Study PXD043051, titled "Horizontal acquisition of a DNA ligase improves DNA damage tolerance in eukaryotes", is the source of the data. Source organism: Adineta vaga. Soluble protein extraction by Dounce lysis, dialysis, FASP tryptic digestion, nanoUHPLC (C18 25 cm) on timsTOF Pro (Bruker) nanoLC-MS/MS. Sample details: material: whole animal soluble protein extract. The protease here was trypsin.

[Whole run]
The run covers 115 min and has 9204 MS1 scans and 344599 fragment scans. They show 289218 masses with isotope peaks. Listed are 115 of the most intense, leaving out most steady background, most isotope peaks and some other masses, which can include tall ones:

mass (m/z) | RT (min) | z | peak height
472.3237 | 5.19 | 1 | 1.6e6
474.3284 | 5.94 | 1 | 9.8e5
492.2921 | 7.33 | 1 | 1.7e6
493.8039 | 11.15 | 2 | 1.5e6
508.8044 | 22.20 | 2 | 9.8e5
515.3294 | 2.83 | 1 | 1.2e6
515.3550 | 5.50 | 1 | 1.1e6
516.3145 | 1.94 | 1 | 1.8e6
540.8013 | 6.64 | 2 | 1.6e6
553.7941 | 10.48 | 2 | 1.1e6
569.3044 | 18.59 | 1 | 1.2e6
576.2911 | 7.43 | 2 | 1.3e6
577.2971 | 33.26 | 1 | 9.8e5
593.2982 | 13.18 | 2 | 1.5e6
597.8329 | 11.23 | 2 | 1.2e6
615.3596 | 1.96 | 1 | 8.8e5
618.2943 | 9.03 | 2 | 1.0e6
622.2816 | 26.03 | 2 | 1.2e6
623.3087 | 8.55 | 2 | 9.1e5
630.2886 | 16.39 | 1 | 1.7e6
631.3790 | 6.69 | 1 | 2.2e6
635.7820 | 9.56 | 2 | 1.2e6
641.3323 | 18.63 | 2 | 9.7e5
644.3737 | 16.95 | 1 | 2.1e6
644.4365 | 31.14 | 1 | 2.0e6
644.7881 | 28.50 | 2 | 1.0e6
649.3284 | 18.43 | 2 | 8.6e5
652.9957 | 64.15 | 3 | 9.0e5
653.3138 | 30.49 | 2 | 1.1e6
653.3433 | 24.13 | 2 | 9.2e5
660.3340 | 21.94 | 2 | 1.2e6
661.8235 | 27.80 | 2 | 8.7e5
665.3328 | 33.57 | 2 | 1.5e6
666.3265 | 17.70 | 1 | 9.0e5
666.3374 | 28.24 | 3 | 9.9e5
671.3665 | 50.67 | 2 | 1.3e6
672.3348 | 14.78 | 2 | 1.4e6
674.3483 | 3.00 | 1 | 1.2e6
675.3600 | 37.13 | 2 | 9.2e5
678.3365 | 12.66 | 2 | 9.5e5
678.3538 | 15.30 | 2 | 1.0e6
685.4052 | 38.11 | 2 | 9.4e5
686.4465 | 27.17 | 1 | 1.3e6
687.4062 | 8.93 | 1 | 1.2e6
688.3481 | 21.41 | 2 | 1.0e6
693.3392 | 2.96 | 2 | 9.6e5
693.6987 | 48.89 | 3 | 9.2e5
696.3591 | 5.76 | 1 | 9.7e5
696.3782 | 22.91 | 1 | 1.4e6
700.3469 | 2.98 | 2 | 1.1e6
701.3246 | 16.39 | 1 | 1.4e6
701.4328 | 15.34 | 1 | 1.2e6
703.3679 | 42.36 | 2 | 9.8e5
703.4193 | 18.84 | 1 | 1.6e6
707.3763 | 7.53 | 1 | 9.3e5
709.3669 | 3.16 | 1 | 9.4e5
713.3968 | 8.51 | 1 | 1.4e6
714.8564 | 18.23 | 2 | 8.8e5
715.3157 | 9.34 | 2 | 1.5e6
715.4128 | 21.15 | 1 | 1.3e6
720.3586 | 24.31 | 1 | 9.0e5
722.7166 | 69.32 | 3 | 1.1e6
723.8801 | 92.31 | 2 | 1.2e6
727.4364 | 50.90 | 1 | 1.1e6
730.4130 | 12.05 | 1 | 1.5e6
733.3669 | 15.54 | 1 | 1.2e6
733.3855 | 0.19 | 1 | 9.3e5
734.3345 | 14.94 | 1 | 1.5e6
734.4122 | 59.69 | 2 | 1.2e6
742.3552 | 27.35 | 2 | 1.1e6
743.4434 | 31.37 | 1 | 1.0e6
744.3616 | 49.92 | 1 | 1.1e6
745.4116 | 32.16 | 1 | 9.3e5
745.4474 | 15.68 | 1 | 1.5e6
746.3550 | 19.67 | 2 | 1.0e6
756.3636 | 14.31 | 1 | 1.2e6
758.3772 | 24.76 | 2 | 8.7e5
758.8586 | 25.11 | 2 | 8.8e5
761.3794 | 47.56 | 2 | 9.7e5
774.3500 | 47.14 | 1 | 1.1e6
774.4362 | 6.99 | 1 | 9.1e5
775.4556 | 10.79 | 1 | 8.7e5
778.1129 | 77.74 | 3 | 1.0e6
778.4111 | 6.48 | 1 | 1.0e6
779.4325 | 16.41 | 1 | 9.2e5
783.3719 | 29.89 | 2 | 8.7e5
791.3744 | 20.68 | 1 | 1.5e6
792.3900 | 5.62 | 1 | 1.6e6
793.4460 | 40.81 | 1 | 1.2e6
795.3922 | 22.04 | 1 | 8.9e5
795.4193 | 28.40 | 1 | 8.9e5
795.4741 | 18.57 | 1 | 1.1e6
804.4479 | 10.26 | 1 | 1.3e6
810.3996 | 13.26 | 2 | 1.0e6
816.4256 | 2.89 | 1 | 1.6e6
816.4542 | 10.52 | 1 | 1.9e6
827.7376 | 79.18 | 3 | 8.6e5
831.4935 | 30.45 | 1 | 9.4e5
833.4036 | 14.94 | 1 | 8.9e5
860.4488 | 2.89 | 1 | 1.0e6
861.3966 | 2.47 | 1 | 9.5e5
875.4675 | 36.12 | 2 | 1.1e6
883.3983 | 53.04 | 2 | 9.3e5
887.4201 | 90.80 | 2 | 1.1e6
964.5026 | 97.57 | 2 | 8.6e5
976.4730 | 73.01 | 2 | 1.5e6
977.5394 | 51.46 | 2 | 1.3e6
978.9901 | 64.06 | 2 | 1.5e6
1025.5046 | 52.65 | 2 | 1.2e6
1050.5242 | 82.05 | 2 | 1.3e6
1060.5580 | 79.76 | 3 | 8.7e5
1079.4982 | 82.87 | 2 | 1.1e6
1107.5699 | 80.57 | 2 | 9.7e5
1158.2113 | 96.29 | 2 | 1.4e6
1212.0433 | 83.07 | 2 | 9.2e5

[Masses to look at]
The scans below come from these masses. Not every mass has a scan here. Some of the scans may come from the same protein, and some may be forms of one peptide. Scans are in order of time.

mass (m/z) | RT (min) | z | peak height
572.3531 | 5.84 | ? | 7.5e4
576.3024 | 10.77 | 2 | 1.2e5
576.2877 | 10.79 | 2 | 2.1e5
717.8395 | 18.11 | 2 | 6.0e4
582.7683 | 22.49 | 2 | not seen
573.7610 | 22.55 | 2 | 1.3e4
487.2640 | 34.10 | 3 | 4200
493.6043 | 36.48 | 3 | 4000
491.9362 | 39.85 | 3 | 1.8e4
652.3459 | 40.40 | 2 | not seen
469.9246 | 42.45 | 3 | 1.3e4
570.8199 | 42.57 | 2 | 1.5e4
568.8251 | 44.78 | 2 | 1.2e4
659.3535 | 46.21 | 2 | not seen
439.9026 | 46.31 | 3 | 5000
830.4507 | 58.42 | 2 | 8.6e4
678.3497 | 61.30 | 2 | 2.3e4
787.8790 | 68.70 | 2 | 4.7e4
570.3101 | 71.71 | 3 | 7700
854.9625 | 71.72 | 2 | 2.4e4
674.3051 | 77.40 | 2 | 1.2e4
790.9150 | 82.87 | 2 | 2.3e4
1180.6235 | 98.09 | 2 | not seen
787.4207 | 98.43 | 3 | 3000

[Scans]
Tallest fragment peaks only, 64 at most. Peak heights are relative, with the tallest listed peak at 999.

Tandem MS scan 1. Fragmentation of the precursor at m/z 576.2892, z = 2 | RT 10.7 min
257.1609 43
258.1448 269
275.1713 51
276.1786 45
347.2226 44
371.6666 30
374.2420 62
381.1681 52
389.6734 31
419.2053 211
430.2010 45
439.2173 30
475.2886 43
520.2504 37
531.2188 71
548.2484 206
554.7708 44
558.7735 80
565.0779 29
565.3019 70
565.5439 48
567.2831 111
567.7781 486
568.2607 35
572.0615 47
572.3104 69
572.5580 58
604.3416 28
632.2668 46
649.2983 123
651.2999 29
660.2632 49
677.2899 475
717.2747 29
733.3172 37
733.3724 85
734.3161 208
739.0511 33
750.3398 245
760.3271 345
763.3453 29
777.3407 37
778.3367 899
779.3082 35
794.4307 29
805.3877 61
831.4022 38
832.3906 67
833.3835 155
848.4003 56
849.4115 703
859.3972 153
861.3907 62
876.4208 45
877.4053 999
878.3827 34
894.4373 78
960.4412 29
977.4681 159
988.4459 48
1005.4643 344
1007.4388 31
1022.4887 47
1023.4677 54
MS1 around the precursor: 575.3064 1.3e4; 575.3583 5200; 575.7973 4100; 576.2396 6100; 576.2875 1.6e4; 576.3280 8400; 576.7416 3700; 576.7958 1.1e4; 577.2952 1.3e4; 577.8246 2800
Peptide call: RFDEETVQK
Estimated confidence: 99%
Marked peaks: 275.1713 y2, 374.2420 y3, 475.2886 y4, 733.3724 y6, 848.4003 y7, 419.2053 b3, 548.2484 b4, 677.2899 b5, 778.3367 b6, 389.6734 b6^2, 877.4053 b7, 1005.4643 b8, 257.1609 y2-18, 258.1448 y2-17, 977.4681 y8-18, 531.2188 b4-17, 660.2632 b5-17, 760.3271 b6-18, 859.3972 b7-18, 430.2010 b7-18^2, 988.4459 b8-17, 276.1786 a2, 520.2504 a4, 649.2983 a5, 750.3398 a6, 849.4115 a7, 567.2831 precursor-18^2, 567.7781 precursor-17^2

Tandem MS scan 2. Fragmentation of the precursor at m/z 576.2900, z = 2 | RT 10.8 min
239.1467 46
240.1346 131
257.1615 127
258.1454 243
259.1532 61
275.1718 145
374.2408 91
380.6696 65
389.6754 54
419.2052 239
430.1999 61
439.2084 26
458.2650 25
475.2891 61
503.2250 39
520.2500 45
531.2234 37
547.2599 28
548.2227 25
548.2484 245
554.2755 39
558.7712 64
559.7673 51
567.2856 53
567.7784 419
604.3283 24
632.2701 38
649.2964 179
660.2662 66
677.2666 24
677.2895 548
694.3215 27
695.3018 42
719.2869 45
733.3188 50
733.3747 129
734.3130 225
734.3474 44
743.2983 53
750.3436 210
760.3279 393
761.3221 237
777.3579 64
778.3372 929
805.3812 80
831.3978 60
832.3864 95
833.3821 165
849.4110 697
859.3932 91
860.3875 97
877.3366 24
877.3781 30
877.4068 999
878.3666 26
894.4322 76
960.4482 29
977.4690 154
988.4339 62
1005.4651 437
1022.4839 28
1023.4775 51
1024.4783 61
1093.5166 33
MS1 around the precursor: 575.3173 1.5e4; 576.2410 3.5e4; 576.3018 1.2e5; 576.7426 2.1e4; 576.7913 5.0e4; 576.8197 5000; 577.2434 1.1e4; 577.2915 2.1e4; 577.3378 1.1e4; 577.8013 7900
The same precursor as scan 1 and at about the same time. The peaks in common include scan 1's b6, b6^2, b7, b8, y2, y3, y4 and y6.
Peptide call: RFDEETVQK
Estimated confidence: 99%
Marked peaks: 275.1718 y2, 374.2408 y3, 475.2891 y4, 604.3283 y5, 733.3747 y6, 419.2052 b3, 548.2484 b4, 677.2895 b5, 778.3372 b6, 389.6754 b6^2, 877.4068 b7, 439.2084 b7^2, 1005.4651 b8, 257.1615 y2-18, 258.1454 y2-17, 458.2650 y4-17, 977.4690 y8-18, 531.2234 b4-17, 660.2662 b5-17, 760.3279 b6-18, 380.6696 b6-18^2, 859.3932 b7-18, 860.3875 b7-17, 430.1999 b7-18^2, 988.4339 b8-17, 520.2500 a4, 649.2964 a5, 750.3436 a6, 849.4110 a7, 567.2856 precursor-18^2, 567.7784 precursor-17^2

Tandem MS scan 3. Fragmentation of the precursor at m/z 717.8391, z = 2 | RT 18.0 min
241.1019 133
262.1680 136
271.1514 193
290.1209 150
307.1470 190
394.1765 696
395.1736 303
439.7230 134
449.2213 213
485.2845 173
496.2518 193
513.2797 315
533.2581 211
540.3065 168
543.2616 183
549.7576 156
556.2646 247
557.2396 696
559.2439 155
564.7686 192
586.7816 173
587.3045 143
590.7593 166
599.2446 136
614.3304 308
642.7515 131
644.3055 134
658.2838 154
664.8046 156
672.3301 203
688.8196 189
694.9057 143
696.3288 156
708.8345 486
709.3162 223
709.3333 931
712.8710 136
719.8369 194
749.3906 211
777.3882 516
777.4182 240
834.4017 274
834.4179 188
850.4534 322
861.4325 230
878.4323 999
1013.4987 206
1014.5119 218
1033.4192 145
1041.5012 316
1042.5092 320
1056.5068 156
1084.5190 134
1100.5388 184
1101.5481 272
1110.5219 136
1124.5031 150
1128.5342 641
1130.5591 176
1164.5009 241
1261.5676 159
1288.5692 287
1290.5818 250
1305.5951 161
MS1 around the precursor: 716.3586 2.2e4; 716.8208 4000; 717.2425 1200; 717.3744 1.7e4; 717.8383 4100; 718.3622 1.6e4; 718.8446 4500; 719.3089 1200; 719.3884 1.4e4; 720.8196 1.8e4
Peptide call: NRLETYTYSC(+57.02)K
Estimated confidence: 99%
Marked peaks: 307.1470 y2, 394.1765 y3, 557.2396 y4, 658.2838 y5, 271.1514 b2, 513.2797 b4, 614.3304 b5, 777.3882 b6, 878.4323 b7, 439.7230 b7^2, 1041.5012 b8, 1128.5342 b9, 564.7686 b9^2, 1288.5692 b10, 290.1209 y2-17, 1033.4192 y8-18, 496.2518 b4-17, 1110.5219 b9-18, 556.2646 b9-17^2, 485.2845 a4, 749.3906 a6, 1100.5388 a9, 708.8345 precursor-18^2, 709.3162 precursor-17^2, 1042.5092 b8 iso1

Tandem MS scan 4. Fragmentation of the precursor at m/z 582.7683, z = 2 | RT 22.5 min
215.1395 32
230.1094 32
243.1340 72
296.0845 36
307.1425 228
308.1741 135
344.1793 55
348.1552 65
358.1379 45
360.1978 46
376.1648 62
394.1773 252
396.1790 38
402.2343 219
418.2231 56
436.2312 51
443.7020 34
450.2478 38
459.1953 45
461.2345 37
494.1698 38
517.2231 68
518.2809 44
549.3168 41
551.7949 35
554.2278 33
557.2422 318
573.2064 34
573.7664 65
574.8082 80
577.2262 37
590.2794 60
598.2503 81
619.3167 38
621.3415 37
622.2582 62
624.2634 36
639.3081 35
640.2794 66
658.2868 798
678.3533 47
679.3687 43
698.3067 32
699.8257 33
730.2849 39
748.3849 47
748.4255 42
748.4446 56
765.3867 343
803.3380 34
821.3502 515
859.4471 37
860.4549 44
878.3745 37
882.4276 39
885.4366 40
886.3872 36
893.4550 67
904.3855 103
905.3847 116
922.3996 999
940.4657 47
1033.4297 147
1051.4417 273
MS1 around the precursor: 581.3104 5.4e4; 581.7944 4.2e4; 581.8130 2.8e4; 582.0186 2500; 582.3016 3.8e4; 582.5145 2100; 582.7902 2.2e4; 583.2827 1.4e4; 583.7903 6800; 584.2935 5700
Compared with scan 3, the neutral mass is about 270.14 Da lighter. Recurring here: that scan's y2, y3, y4 and y5. Shifted by that mass: scan 3's b4 to 243.1340 (b2 here), b5 to 344.1793 (b3 here).
Peptide call: LETYTYSC(+57.02)K
Estimated confidence: 99%
Marked peaks: 307.1425 y2, 394.1773 y3, 557.2422 y4, 658.2868 y5, 821.3502 y6, 922.3996 y7, 1051.4417 y8, 243.1340 b2, 344.1793 b3, 376.1648 y3-18, 640.2794 y5-18, 803.3380 y6-18, 904.3855 y7-18, 1033.4297 y8-18, 517.2231 y8-18^2, 590.2794 b5-18, 215.1395 a2, 573.7664 precursor-18^2, 905.3847 y7-18 iso1

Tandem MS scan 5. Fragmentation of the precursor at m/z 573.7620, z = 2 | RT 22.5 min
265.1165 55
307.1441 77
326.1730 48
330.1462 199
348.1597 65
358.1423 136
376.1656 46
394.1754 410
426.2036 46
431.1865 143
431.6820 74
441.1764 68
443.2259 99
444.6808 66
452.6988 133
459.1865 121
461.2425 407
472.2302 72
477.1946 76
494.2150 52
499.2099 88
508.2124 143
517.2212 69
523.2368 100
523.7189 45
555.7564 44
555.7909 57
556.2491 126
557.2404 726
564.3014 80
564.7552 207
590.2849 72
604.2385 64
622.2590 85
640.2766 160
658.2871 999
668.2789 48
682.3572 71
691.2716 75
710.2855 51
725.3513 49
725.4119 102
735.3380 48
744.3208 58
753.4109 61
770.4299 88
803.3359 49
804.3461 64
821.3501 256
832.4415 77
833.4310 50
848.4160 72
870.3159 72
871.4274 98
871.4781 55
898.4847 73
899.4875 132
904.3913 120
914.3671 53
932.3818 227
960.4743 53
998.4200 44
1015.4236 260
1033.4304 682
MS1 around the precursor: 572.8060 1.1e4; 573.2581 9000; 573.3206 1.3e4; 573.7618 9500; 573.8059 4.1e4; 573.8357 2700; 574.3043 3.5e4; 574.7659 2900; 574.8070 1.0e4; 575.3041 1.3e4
Against scan 4, the neutral mass is about 18.01 Da lighter. The peaks in common include scan 4's y2, y3, y4, y5 and y6. Shifted by that mass: scan 4's b3 to 326.1730, y7 to 904.3913, y8 to 1033.4304.
Peptide call: LET(-18.01)YTYSC(+57.02)K
Estimated confidence: 85%
Marked peaks: 307.1441 y2, 394.1754 y3, 557.2404 y4, 658.2871 y5, 821.3501 y6, 904.3913 y7, 452.6988 y7^2, 1033.4304 y8, 517.2212 y8^2, 326.1730 b3, 590.2849 b5, 376.1656 y3-18, 640.2766 y5-18, 803.3359 y6-18, 1015.4236 y8-18, 508.2124 y8-18^2, 735.3380 b6-18, 564.7552 precursor-18^2, 265.1165 internal YT

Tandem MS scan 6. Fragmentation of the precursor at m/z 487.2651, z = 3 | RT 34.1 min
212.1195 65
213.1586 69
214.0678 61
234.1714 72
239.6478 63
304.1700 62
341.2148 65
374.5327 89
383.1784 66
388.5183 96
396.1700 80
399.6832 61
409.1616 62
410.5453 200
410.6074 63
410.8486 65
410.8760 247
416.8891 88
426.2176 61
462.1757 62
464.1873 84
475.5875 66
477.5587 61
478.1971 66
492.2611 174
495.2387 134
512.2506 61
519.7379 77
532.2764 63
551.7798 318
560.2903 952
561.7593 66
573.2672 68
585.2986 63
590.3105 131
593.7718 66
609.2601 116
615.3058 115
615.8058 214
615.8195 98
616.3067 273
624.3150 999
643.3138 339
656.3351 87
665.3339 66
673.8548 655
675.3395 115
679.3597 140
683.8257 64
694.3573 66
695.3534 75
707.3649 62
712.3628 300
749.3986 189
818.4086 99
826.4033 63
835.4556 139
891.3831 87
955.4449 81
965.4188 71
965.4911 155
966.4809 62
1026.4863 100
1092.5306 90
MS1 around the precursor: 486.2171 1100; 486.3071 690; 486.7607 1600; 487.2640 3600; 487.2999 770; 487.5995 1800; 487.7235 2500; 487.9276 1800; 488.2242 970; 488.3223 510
Peptide call: LVQHFVEEFRR
Estimated confidence: 99%
Marked peaks: 239.6478 y3^2, 304.1700 y4^2, 835.4556 y6, 560.2903 y8^2, 624.3150 y9^2, 673.8548 y10^2, 213.1586 b2, 341.2148 b3, 590.3105 y4-17, 818.4086 y6-17, 551.7798 y8-17^2, 615.3058 y9-18^2, 615.8058 y9-17^2, 665.3339 y10-17^2, 965.4911 b8-17, 616.3067 y9-17^2 iso1

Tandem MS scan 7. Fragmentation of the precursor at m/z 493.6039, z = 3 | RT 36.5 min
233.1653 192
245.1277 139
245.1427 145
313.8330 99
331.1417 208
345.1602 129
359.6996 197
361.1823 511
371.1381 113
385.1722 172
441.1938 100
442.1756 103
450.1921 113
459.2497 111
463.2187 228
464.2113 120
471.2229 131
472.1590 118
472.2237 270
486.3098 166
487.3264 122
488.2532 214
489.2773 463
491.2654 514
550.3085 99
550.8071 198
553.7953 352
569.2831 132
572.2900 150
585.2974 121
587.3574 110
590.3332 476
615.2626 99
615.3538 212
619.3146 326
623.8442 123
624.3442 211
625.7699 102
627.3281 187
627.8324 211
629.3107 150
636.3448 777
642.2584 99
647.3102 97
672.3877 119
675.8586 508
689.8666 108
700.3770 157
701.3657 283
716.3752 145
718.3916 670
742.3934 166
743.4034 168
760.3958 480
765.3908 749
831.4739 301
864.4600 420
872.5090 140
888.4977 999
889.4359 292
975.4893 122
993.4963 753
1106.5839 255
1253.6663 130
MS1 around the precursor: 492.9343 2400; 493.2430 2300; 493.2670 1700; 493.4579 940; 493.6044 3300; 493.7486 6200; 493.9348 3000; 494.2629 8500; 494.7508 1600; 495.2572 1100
Peptide call: KPFIEVEFKGER
Estimated confidence: 99%
Marked peaks: 361.1823 y3, 489.2773 y4, 245.1427 y4^2, 636.3448 y5, 765.3908 y6, 864.4600 y7, 993.4963 y8, 1106.5839 y9, 553.7953 y9^2, 1253.6663 y10, 627.3281 y10^2, 675.8586 y11^2, 486.3098 b4, 615.3538 b5, 619.3146 y5-17, 975.4893 y8-18, 488.2532 y8-18^2, 550.8071 b9-18^2, 587.3574 a5, 245.1277 internal PF, 627.8324 y10^2 iso1
Apparently also in the isolation window: VGLQVC(+57.02)AIK (2+), giving 491.2654 y4, 590.3332 y5, 718.3916 y6, 831.4739 y7, 888.4977 y8

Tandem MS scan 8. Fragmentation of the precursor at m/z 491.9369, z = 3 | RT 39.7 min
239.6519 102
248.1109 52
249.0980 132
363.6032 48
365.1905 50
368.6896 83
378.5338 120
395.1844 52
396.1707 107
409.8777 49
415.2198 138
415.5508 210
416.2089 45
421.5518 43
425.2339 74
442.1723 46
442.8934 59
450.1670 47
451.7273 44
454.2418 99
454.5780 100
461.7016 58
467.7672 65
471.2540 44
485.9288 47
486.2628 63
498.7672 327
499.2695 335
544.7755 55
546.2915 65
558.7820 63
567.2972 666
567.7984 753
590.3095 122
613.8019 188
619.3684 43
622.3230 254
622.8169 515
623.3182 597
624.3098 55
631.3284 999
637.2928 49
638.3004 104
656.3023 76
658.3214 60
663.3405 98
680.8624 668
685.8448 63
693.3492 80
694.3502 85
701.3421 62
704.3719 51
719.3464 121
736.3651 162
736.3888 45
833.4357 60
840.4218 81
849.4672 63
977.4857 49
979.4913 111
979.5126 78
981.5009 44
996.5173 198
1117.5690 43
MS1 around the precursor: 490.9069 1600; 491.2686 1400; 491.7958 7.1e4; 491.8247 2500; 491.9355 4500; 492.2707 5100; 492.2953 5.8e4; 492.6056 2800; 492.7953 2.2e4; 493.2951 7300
Peptide call: none found

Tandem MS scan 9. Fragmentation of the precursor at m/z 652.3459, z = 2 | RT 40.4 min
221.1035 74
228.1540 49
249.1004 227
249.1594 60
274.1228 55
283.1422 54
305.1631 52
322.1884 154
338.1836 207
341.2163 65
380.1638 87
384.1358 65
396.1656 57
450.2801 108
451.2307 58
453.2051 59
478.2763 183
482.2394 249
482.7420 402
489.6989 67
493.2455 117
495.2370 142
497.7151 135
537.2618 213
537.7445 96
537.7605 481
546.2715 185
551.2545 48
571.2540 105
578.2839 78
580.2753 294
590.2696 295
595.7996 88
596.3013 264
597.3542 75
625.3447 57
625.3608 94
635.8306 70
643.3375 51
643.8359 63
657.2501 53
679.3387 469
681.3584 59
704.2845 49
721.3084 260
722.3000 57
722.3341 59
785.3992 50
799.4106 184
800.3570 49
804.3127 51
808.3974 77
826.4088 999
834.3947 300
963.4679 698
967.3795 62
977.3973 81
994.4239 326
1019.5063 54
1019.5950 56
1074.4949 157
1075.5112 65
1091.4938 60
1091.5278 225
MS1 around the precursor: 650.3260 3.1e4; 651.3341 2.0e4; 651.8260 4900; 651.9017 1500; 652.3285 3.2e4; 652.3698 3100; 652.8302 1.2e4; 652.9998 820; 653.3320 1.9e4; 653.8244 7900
Relative to scan 6, this peptide measures about 156.10 Da lighter. Recurring here: that scan's b3. Moved by the same mass, divided by the ion's charge: that scan's y8^2 to 482.2394 (y7^2 here), y9^2 to 546.2715 (y8^2 here), y10^2 to 595.7996 (y9^2 here).
Peptide call: LVQHFVEEFR
Estimated confidence: 99%
Marked peaks: 322.1884 y2, 451.2307 y3, 580.2753 y4, 679.3387 y5, 826.4088 y6, 963.4679 y7, 482.2394 y7^2, 1091.5278 y8, 546.2715 y8^2, 595.7996 y9^2, 341.2163 b3, 478.2763 b4, 625.3447 b5, 305.1631 y2-17, 808.3974 y6-18, 1074.4949 y8-17, 537.2618 y8-18^2, 537.7605 y8-17^2, 482.7420 b8-18^2, 450.2801 a4, 597.3542 a5, 643.3375 precursor-18^2, 643.8359 precursor-17^2

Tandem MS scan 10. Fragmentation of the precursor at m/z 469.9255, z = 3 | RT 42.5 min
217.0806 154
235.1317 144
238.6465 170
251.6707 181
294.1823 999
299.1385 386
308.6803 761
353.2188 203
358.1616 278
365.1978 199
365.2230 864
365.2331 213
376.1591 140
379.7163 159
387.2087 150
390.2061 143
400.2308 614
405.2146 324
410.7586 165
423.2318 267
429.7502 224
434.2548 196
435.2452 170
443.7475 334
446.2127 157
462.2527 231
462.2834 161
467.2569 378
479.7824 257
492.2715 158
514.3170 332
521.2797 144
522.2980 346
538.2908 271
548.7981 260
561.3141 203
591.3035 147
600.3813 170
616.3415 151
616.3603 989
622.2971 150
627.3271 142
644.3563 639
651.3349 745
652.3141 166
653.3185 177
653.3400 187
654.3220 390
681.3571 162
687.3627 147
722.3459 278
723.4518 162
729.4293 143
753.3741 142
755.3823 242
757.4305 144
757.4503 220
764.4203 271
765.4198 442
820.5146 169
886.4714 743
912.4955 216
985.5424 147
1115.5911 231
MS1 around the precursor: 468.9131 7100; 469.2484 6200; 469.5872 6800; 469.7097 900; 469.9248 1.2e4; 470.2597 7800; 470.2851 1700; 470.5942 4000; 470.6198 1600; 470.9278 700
Peptide call: DRKPFIEVEFK
Estimated confidence: 99%
Marked peaks: 294.1823 y2, 423.2318 y3, 522.2980 y4, 651.3349 y5, 764.4203 y6, 400.2308 b3, 644.3563 b5, 757.4305 b6, 886.4714 b7, 443.7475 b7^2, 985.5424 b8, 405.2146 y3-18, 627.3271 b5-17, 548.7981 b9-18^2, 616.3603 a5, 358.1616 internal EVE, 390.2061 internal FIE

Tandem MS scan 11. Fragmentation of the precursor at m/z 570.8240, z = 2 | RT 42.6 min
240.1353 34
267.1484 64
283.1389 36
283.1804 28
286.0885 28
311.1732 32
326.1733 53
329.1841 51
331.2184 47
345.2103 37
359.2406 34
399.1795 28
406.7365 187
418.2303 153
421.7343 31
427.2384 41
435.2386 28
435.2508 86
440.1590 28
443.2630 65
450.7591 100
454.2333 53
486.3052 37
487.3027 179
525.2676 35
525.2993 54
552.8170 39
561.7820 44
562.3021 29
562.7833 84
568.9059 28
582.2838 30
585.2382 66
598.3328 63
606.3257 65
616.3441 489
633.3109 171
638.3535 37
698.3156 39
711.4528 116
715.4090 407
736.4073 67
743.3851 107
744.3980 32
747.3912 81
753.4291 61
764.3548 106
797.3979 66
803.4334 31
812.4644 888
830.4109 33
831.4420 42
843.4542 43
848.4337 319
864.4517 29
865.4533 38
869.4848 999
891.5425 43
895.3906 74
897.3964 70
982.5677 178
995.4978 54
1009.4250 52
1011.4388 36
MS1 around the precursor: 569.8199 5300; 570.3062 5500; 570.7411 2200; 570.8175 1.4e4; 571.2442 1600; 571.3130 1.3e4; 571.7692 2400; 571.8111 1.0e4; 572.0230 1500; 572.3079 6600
Peptide call: GTLGPVEQALR
Estimated confidence: 50%
Lower-ranked matches: GTIGPVEQALR (50%)
Marked peaks for the leading candidate: 359.2406 y3, 487.3027 y4, 616.3441 y5, 715.4090 y6, 812.4644 y7, 406.7365 y7^2, 869.4848 y8, 435.2508 y8^2, 982.5677 y9, 329.1841 b4, 525.2993 b6, 598.3328 y5-18, 311.1732 b4-18, 562.3021 precursor-17^2, 326.1733 internal PVE, 454.2333 internal PVEQ, 525.2676 internal PVEQA, 638.3535 internal PVEQAL

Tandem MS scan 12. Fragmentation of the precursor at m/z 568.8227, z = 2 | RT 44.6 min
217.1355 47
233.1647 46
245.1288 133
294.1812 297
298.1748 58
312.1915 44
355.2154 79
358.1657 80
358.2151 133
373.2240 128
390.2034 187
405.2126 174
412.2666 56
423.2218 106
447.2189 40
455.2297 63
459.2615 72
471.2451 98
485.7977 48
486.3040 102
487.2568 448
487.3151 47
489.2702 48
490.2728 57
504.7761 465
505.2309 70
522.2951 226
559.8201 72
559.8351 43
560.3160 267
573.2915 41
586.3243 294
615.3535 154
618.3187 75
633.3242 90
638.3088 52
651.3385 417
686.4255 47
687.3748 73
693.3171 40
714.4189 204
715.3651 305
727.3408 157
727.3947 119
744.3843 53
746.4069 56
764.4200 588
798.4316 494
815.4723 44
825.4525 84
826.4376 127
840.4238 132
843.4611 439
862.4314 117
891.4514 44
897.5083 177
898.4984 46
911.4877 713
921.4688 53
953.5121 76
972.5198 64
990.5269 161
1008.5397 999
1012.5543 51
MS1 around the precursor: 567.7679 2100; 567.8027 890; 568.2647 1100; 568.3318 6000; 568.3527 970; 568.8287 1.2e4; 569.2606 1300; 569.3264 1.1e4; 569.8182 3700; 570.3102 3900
Relative to scan 10, the neutral mass is about 271.12 Da lighter. The peaks in common include scan 10's y2, y3, y4, y5 and y6. Moved by the same mass: that scan's b5 to 373.2240 (b3 here), b6 to 486.3040 (b4 here), b7 to 615.3535 (b5 here), b8 to 714.4189 (b6 here).
Peptide call: KPFIEVEFK
Estimated confidence: 99%
Marked peaks: 294.1812 y2, 423.2218 y3, 522.2951 y4, 651.3385 y5, 764.4200 y6, 911.4877 y7, 1008.5397 y8, 504.7761 y8^2, 373.2240 b3, 486.3040 b4, 615.3535 b5, 714.4189 b6, 843.4611 b7, 990.5269 b8, 405.2126 y3-18, 633.3242 y5-18, 746.4069 y6-18, 355.2154 b3-18, 825.4525 b7-18, 826.4376 b7-17, 972.5198 b8-18, 487.2568 b8-17^2, 686.4255 a6, 815.4723 a7, 559.8201 precursor-18^2, 560.3160 precursor-17^2, 217.1355 internal PF-28, 245.1288 internal PF, 358.2151 internal PFI, 390.2034 internal FIE, 471.2451 internal IEVE, 489.2702 internal FIEV, 505.2309 internal EVEF, 586.3243 internal PFIEV, 715.3651 internal PFIEVE

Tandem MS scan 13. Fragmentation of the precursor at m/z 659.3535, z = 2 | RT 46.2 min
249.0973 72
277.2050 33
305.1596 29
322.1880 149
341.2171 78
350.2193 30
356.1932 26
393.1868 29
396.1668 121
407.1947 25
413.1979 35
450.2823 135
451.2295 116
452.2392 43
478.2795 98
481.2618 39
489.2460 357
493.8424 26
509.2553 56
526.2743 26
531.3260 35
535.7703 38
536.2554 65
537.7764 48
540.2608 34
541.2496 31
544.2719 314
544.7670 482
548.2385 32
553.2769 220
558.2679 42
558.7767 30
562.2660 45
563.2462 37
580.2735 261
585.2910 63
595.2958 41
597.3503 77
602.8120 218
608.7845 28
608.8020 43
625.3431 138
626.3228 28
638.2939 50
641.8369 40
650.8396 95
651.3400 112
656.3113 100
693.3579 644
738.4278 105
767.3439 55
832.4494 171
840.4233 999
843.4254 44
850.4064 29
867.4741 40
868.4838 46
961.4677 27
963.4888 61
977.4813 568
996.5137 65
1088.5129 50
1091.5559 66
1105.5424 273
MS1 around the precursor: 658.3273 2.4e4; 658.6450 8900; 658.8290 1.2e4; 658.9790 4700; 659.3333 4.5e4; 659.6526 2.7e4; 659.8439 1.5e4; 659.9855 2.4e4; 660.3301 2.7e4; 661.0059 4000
Peptide call: unknown

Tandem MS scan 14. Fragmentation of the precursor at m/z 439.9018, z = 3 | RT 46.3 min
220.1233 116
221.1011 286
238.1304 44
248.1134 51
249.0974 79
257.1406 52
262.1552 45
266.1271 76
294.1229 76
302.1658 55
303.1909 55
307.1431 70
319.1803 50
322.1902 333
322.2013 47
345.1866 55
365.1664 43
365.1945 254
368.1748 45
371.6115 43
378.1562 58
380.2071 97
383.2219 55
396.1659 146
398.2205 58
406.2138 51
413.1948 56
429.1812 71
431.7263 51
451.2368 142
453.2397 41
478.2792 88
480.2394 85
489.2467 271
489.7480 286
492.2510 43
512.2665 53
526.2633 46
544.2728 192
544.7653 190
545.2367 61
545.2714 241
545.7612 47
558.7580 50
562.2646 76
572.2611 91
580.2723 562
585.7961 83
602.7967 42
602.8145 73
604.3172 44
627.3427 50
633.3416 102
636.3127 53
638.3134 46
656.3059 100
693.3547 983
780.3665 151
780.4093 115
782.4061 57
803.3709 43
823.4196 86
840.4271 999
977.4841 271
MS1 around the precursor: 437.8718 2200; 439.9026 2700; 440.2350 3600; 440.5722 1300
Peptide call: no confident match

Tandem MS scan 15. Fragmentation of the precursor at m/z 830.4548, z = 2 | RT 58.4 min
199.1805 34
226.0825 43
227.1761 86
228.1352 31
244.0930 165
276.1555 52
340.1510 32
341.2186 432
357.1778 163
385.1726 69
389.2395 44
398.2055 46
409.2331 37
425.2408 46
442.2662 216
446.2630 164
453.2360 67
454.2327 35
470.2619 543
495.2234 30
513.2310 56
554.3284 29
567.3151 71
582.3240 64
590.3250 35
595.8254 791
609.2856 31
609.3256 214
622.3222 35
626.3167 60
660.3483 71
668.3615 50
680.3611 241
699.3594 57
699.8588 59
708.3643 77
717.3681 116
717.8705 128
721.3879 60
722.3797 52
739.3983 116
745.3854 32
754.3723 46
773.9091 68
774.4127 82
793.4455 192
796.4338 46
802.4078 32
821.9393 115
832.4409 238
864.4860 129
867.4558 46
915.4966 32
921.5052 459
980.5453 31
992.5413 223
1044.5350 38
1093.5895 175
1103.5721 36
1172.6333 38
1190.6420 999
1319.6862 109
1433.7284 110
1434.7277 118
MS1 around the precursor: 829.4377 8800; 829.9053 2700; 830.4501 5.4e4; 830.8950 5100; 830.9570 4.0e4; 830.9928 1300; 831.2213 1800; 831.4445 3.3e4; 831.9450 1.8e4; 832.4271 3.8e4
Peptide call: IINEPTAGALAYGLEK
Estimated confidence: 99%
Marked peaks: 276.1555 y2, 389.2395 y3, 446.2630 y4, 609.3256 y5, 680.3611 y6, 793.4455 y7, 864.4860 y8, 921.5052 y9, 992.5413 y10, 1093.5895 y11, 1190.6420 y12, 595.8254 y12^2, 1319.6862 y13, 660.3483 y13^2, 1433.7284 y14, 717.3681 y14^2, 773.9091 y15^2, 227.1761 b2, 341.2186 b3, 470.2619 b4, 567.3151 b5, 668.3615 b6, 739.3983 b7, 867.4558 b9, 980.5453 b10, 1172.6333 y12-18, 708.3643 y14-18^2, 453.2360 b4-17, 721.3879 b7-18, 722.3797 b7-17, 199.1805 a2, 442.2662 a4, 821.9393 precursor-17^2, 226.0825 internal NE-18, 228.1352 internal IN, 244.0930 internal NE, 357.1778 internal INE, 398.2055 internal PTAGA, 454.2327 internal INEP, 717.8705 y14^2 iso1, 774.4127 y15^2 iso1, 1434.7277 y14 iso1

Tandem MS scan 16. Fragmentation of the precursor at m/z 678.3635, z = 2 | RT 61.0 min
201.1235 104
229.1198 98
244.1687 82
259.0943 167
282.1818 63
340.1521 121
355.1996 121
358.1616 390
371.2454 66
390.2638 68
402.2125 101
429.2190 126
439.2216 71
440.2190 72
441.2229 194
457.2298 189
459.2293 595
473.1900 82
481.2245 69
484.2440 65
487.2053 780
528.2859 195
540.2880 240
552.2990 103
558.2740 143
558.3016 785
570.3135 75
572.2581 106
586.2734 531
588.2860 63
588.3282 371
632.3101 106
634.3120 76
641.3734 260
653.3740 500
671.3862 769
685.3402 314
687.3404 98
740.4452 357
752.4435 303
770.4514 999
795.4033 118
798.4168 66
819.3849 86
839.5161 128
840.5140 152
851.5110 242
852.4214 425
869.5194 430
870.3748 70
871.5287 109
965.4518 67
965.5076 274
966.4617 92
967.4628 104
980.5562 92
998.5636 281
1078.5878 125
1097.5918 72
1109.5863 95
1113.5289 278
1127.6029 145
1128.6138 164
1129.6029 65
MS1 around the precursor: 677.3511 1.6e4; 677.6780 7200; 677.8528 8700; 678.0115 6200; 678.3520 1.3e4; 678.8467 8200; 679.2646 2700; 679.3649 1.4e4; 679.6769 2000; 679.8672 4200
Peptide call: DIEEVVLVGGST(-18.01)R
Estimated confidence: 50%
Lower-ranked matches: DIEEVVLVGGS(-18.01)TR (40%)
Marked peaks for the leading candidate: 402.2125 y4, 459.2293 y5, 558.3016 y6, 671.3862 y7, 770.4514 y8, 869.5194 y9, 998.5636 y10, 1127.6029 y11, 229.1198 b2, 358.1616 b3, 487.2053 b4, 586.2734 b5, 685.3402 b6, 798.4168 b7, 441.2229 y5-18, 540.2880 y6-18, 653.3740 y7-18, 752.4435 y8-18, 851.5110 y9-18, 980.5562 y10-18, 1109.5863 y11-18, 340.1521 b3-18, 201.1235 a2, 558.2740 a5, 259.0943 internal EE, 457.2298 internal EEVV, 1128.6138 y11 iso1

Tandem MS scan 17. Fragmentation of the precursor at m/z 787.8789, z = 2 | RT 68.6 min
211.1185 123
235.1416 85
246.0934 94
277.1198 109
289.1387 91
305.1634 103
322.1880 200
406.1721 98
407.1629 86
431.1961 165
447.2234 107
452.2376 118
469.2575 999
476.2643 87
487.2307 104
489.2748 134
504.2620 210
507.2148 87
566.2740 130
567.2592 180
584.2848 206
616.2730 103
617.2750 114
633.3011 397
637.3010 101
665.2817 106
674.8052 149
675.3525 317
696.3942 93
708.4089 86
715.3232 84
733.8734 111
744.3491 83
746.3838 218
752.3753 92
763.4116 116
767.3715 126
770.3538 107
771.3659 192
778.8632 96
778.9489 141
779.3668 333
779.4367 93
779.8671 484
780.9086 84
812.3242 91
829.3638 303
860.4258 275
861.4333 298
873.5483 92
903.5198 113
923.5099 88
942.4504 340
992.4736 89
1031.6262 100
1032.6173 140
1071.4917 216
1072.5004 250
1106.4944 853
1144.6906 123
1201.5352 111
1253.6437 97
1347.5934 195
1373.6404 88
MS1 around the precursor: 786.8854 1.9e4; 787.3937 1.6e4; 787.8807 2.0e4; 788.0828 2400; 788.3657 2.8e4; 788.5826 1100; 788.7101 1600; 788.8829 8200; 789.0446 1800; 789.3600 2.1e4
Peptide call: ARFEELNMDFFR
Estimated confidence: 99%
Marked peaks: 322.1880 y2, 469.2575 y3, 584.2848 y4, 715.3232 y5, 829.3638 y6, 942.4504 y7, 1071.4917 y8, 1347.5934 y10, 504.2620 b4, 633.3011 b5, 746.3838 b6, 860.4258 b7, 1106.4944 b9, 305.1634 y2-17, 566.2740 y4-18, 567.2592 y4-17, 211.1185 b2-17, 487.2307 b4-17, 616.2730 b5-17, 476.2643 a4, 778.8632 precursor-18^2, 779.3668 precursor-17^2, 277.1198 internal FE, 779.8671 precursor-17^2 iso1, 861.4333 b7 iso1, 1072.5004 y8 iso1

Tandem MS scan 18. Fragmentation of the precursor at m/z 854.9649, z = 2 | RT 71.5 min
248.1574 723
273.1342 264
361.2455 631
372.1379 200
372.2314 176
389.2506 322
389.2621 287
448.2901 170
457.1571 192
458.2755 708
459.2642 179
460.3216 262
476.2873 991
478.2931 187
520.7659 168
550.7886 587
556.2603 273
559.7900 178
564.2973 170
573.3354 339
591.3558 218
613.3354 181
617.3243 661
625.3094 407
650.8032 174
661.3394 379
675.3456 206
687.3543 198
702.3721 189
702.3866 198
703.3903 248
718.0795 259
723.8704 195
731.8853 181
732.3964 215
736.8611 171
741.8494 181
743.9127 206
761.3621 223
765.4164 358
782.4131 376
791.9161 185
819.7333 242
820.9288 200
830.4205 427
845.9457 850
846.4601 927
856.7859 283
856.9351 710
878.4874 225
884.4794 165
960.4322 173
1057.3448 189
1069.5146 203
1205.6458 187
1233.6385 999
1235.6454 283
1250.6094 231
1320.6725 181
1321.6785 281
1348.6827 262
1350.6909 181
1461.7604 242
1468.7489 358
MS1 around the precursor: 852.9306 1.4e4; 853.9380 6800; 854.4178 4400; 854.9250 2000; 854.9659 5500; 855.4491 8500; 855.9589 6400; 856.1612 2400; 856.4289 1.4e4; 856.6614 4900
Peptide call: KLFSPEEISSMVLTK
Estimated confidence: 99%
Marked peaks: 248.1574 y2, 361.2455 y3, 460.3216 y4, 591.3558 y5, 765.4164 y7, 878.4874 y8, 1233.6385 y11, 617.3243 y11^2, 1320.6725 y12, 389.2506 b3, 476.2873 b4, 573.3354 b5, 702.3866 b6, 559.7900 b10^2, 625.3094 b11^2, 1348.6827 b12, 1461.7604 b13, 782.4131 y14-17^2, 372.2314 b3-17, 458.2755 b4-18, 459.2642 b4-17, 550.7886 b10-18^2, 448.2901 a4, 845.9457 precursor-18^2, 846.4601 precursor-17^2, 556.2603 internal PEEIS, 1321.6785 y12 iso1

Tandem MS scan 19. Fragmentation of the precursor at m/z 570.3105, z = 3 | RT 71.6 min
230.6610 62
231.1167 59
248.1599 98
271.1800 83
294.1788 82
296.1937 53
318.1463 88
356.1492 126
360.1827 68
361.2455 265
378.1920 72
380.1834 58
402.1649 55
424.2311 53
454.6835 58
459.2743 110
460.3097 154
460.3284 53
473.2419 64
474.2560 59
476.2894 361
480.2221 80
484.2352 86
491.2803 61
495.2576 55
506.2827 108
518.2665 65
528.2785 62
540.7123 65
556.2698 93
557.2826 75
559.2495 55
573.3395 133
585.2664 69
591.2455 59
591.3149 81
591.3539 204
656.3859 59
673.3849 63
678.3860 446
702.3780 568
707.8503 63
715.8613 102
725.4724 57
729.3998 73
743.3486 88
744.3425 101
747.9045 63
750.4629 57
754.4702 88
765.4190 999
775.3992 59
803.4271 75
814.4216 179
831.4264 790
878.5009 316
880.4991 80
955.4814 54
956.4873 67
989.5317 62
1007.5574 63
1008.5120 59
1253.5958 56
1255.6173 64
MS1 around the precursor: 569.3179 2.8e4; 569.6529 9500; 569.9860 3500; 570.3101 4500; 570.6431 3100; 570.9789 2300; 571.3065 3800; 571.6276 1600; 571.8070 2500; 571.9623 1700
Same neutral mass as scan 18, at another charge and at about the same time. Shared peaks include scan 18's b5, b6, y2, y3, y4, y5, y7 and y8.
Peptide call: KLFSPEEISSMVLTK
Estimated confidence: 99%
Marked peaks: 248.1599 y2, 361.2455 y3, 460.3097 y4, 230.6610 y4^2, 591.3539 y5, 678.3860 y6, 765.4190 y7, 878.5009 y8, 1007.5574 y9, 476.2894 b4, 573.3395 b5, 702.3780 b6, 831.4264 b7, 989.5317 y9-18, 803.4271 a7, 231.1167 internal MV, 318.1463 internal SMV

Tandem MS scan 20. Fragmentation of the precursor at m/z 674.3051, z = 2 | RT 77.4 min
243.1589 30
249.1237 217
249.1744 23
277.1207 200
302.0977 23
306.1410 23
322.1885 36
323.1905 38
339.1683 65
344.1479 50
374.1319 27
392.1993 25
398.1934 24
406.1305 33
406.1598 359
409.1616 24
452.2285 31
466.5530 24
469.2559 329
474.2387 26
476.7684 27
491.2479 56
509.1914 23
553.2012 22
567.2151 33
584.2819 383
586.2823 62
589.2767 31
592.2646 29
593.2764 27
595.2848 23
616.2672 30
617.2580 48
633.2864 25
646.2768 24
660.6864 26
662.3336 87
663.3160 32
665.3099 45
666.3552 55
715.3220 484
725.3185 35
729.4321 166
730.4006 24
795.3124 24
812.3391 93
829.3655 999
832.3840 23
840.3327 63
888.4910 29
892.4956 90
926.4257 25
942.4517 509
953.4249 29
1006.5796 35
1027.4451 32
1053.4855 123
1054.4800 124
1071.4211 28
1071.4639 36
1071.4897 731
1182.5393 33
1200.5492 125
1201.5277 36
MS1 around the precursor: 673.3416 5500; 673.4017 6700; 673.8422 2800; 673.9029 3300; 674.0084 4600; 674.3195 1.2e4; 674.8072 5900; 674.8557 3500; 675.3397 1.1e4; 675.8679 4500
Compared with scan 17, the neutral mass is about 227.15 Da lighter. Recurring here: scan 17's y2, y3, y4, y5, y6, y7 and y8. Shifted by that mass: that scan's b4 to 277.1207 (b2 here), b5 to 406.1598 (b3 here), b7 to 633.2864 (b5 here).
Peptide call: FEELNMDFFR
Estimated confidence: 99%
Marked peaks: 322.1885 y2, 469.2559 y3, 584.2819 y4, 715.3220 y5, 829.3655 y6, 942.4517 y7, 1071.4897 y8, 277.1207 b2, 406.1598 b3, 633.2864 b5, 452.2285 y3-17, 812.3391 y6-17, 1053.4855 y8-18, 592.2646 y9-17^2, 616.2672 b5-17, 249.1237 a2, 1054.4800 y8-18 iso1

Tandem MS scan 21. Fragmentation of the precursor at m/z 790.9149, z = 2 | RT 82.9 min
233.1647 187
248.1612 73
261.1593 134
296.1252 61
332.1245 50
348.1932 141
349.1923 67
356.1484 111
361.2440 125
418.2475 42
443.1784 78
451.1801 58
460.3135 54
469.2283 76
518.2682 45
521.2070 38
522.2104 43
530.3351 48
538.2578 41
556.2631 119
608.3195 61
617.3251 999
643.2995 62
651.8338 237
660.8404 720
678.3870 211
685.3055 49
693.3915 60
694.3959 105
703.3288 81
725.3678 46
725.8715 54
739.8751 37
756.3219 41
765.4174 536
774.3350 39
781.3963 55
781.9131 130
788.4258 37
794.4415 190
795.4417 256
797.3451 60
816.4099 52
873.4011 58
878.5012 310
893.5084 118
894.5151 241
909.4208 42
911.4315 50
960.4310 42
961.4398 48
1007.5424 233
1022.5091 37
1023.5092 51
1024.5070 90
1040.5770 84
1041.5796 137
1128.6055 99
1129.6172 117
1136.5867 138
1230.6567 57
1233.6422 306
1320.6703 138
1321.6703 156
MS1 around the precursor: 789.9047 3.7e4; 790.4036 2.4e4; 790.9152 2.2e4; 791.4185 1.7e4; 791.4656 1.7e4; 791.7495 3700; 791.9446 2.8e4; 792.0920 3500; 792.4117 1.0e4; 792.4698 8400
Against scan 19, the neutral mass is about 128.09 Da lighter. Recurring here: scan 19's y2, y3, y4, y6, y7, y8 and y9. Shifted by that mass: scan 19's b4 to 348.1932 (b3 here), b7 to 703.3288 (b6 here).
Peptide call: LFSPEEISSMVLTK
Estimated confidence: 99%
Marked peaks: 248.1612 y2, 361.2440 y3, 460.3135 y4, 678.3870 y6, 765.4174 y7, 878.5012 y8, 1007.5424 y9, 1136.5867 y10, 1233.6422 y11, 617.3251 y11^2, 1320.6703 y12, 660.8404 y12^2, 261.1593 b2, 348.1932 b3, 703.3288 b6, 816.4099 b7, 608.3195 y11-18^2, 651.8338 y12-18^2, 725.3678 y13-18^2, 233.1647 a2, 781.9131 precursor-18^2, 443.1784 internal SPEE, 469.2283 internal PEEI, 556.2631 internal PEEIS, 725.8715 y13-18^2 iso1, 1321.6703 y12 iso1

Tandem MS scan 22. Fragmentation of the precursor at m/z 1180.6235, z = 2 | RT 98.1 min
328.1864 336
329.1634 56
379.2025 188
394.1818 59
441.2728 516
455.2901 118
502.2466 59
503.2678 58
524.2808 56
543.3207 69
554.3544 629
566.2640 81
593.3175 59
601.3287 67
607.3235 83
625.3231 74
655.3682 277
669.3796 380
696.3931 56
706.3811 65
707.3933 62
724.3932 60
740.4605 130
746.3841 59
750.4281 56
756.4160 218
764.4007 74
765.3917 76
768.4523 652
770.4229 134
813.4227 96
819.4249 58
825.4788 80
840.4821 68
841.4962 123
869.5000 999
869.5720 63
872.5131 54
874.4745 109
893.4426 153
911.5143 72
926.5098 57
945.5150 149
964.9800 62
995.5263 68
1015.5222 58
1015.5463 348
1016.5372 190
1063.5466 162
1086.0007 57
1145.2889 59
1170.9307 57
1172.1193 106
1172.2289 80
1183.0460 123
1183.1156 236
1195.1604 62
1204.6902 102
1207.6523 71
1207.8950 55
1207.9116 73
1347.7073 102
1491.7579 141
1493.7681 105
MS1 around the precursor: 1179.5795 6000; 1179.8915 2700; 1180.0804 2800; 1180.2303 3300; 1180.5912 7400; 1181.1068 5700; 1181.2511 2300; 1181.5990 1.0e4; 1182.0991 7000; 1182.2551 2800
Peptide call: DVLLIDVTPLSMGIETAGGVMTK
Estimated confidence: 90%
Marked peaks: 379.2025 y3, 764.4007 y8, 893.4426 y9, 1063.5466 y11, 1491.7579 y15, 746.3841 y15^2, 328.1864 b3, 441.2728 b4, 554.3544 b5, 669.3796 b6, 768.4523 b7, 869.5000 b8, 740.4605 a7, 1172.1193 precursor-17^2, 455.2901 internal LLID

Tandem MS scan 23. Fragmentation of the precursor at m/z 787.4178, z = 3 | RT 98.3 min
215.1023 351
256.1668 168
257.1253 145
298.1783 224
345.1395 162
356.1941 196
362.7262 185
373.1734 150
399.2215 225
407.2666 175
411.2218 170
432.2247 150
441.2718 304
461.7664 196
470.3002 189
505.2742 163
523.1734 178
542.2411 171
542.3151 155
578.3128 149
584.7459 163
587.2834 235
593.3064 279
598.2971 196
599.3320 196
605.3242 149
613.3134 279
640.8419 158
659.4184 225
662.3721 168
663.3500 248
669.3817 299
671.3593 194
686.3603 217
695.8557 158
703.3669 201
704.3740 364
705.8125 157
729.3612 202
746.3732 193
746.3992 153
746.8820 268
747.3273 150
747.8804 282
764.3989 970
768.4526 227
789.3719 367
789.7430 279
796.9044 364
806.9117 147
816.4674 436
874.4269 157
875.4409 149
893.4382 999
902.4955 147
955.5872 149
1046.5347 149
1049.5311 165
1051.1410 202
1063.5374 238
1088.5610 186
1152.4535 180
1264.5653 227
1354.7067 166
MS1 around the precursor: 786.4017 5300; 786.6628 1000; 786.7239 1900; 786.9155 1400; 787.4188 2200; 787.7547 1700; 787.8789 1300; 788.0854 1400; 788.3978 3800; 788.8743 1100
Same neutral mass as scan 22, in a different charge state and at about the same time. The peaks in common include that scan's b4, b6, b7, y8, y9, y11 and y15^2.
Peptide call: DVLLIDVTPLSMGIETAGGVMTK
Estimated confidence: 90%
Marked peaks: 663.3500 y7, 764.3989 y8, 893.4382 y9, 1063.5374 y11, 746.3732 y15^2, 796.9044 y16^2, 215.1023 b2, 441.2718 b4, 669.3817 b6, 768.4526 b7, 1354.7067 b13, 746.3992 y8-18, 875.4409 y9-18, 1046.5347 y11-17, 298.1783 internal VTP, 399.2215 internal TPLS

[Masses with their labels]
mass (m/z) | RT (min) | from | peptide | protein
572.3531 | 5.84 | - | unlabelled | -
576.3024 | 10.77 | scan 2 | RFDEETVQK | Heat shock protein 70 (A0A813MPM3)
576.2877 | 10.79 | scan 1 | RFDEETVQK | Heat shock protein 70 (A0A813MPM3)
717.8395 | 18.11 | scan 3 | NRLETYTYSC(+57.02)K | a variant or close relative of Heat shock protein 70 (A0A813MPM3)
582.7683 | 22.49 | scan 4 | LETYTYSC(+57.02)K | a variant or close relative of Heat shock protein 70 (A0A813MPM3)
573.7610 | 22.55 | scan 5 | LET(-18.01)YTYSC(+57.02)K | a variant or close relative of Heat shock protein 70 (A0A813MPM3)
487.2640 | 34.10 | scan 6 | LVQHFVEEFRR | a variant or close relative of Heat shock protein 70 (A0A813MPM3)
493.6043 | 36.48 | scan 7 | KPFIEVEFKGER | Heat shock protein 70 (A0A813MPM3)
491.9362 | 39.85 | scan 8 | unlabelled | -
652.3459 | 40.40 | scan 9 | LVQHFVEEFR | a variant or close relative of Heat shock protein 70 (A0A813MPM3)
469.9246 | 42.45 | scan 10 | DRKPFIEVEFK | Heat shock protein 70 (A0A813MPM3)
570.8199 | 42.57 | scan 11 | GTLGPVEQALR (I or L uncertain) | Heat shock protein 70 (A0A813MPM3)
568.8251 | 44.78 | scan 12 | KPFIEVEFK | Heat shock protein 70 (A0A813MPM3)
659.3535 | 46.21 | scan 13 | unlabelled | -
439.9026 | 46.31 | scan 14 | unlabelled | -
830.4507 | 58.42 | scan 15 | IINEPTAGALAYGLEK | Heat shock protein 70 (A0A813MPM3)
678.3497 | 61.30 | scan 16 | DIEEVVLVGGST(-18.01)R (site uncertain) | Heat shock protein 70 (A0A813MPM3)
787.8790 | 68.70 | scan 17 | ARFEELNMDFFR | Heat shock protein 70 (A0A813MPM3)
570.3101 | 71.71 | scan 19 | KLFSPEEISSMVLTK | Heat shock protein 70 (A0A813MPM3)
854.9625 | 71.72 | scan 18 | KLFSPEEISSMVLTK | Heat shock protein 70 (A0A813MPM3)
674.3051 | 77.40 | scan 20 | FEELNMDFFR | Heat shock protein 70 (A0A813MPM3)
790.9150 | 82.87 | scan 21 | LFSPEEISSMVLTK | Heat shock protein 70 (A0A813MPM3)
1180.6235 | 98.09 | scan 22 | DVLLIDVTPLSMGIETAGGVMTK | a variant or close relative of Heat shock protein 70 (A0A813MPM3)
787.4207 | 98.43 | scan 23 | DVLLIDVTPLSMGIETAGGVMTK | a variant or close relative of Heat shock protein 70 (A0A813MPM3)

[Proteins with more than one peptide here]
- Scans 1, 2, 3, 4, 5, 6, 7, 9, 10, 11, 12, 15, 16, 17, 18, 19, 20, 21, 22 and 23: 16 peptides of Heat shock protein 70 (EDS130_LOCUS374, A0A813MPM3, Adineta ricciae) or of its close relatives.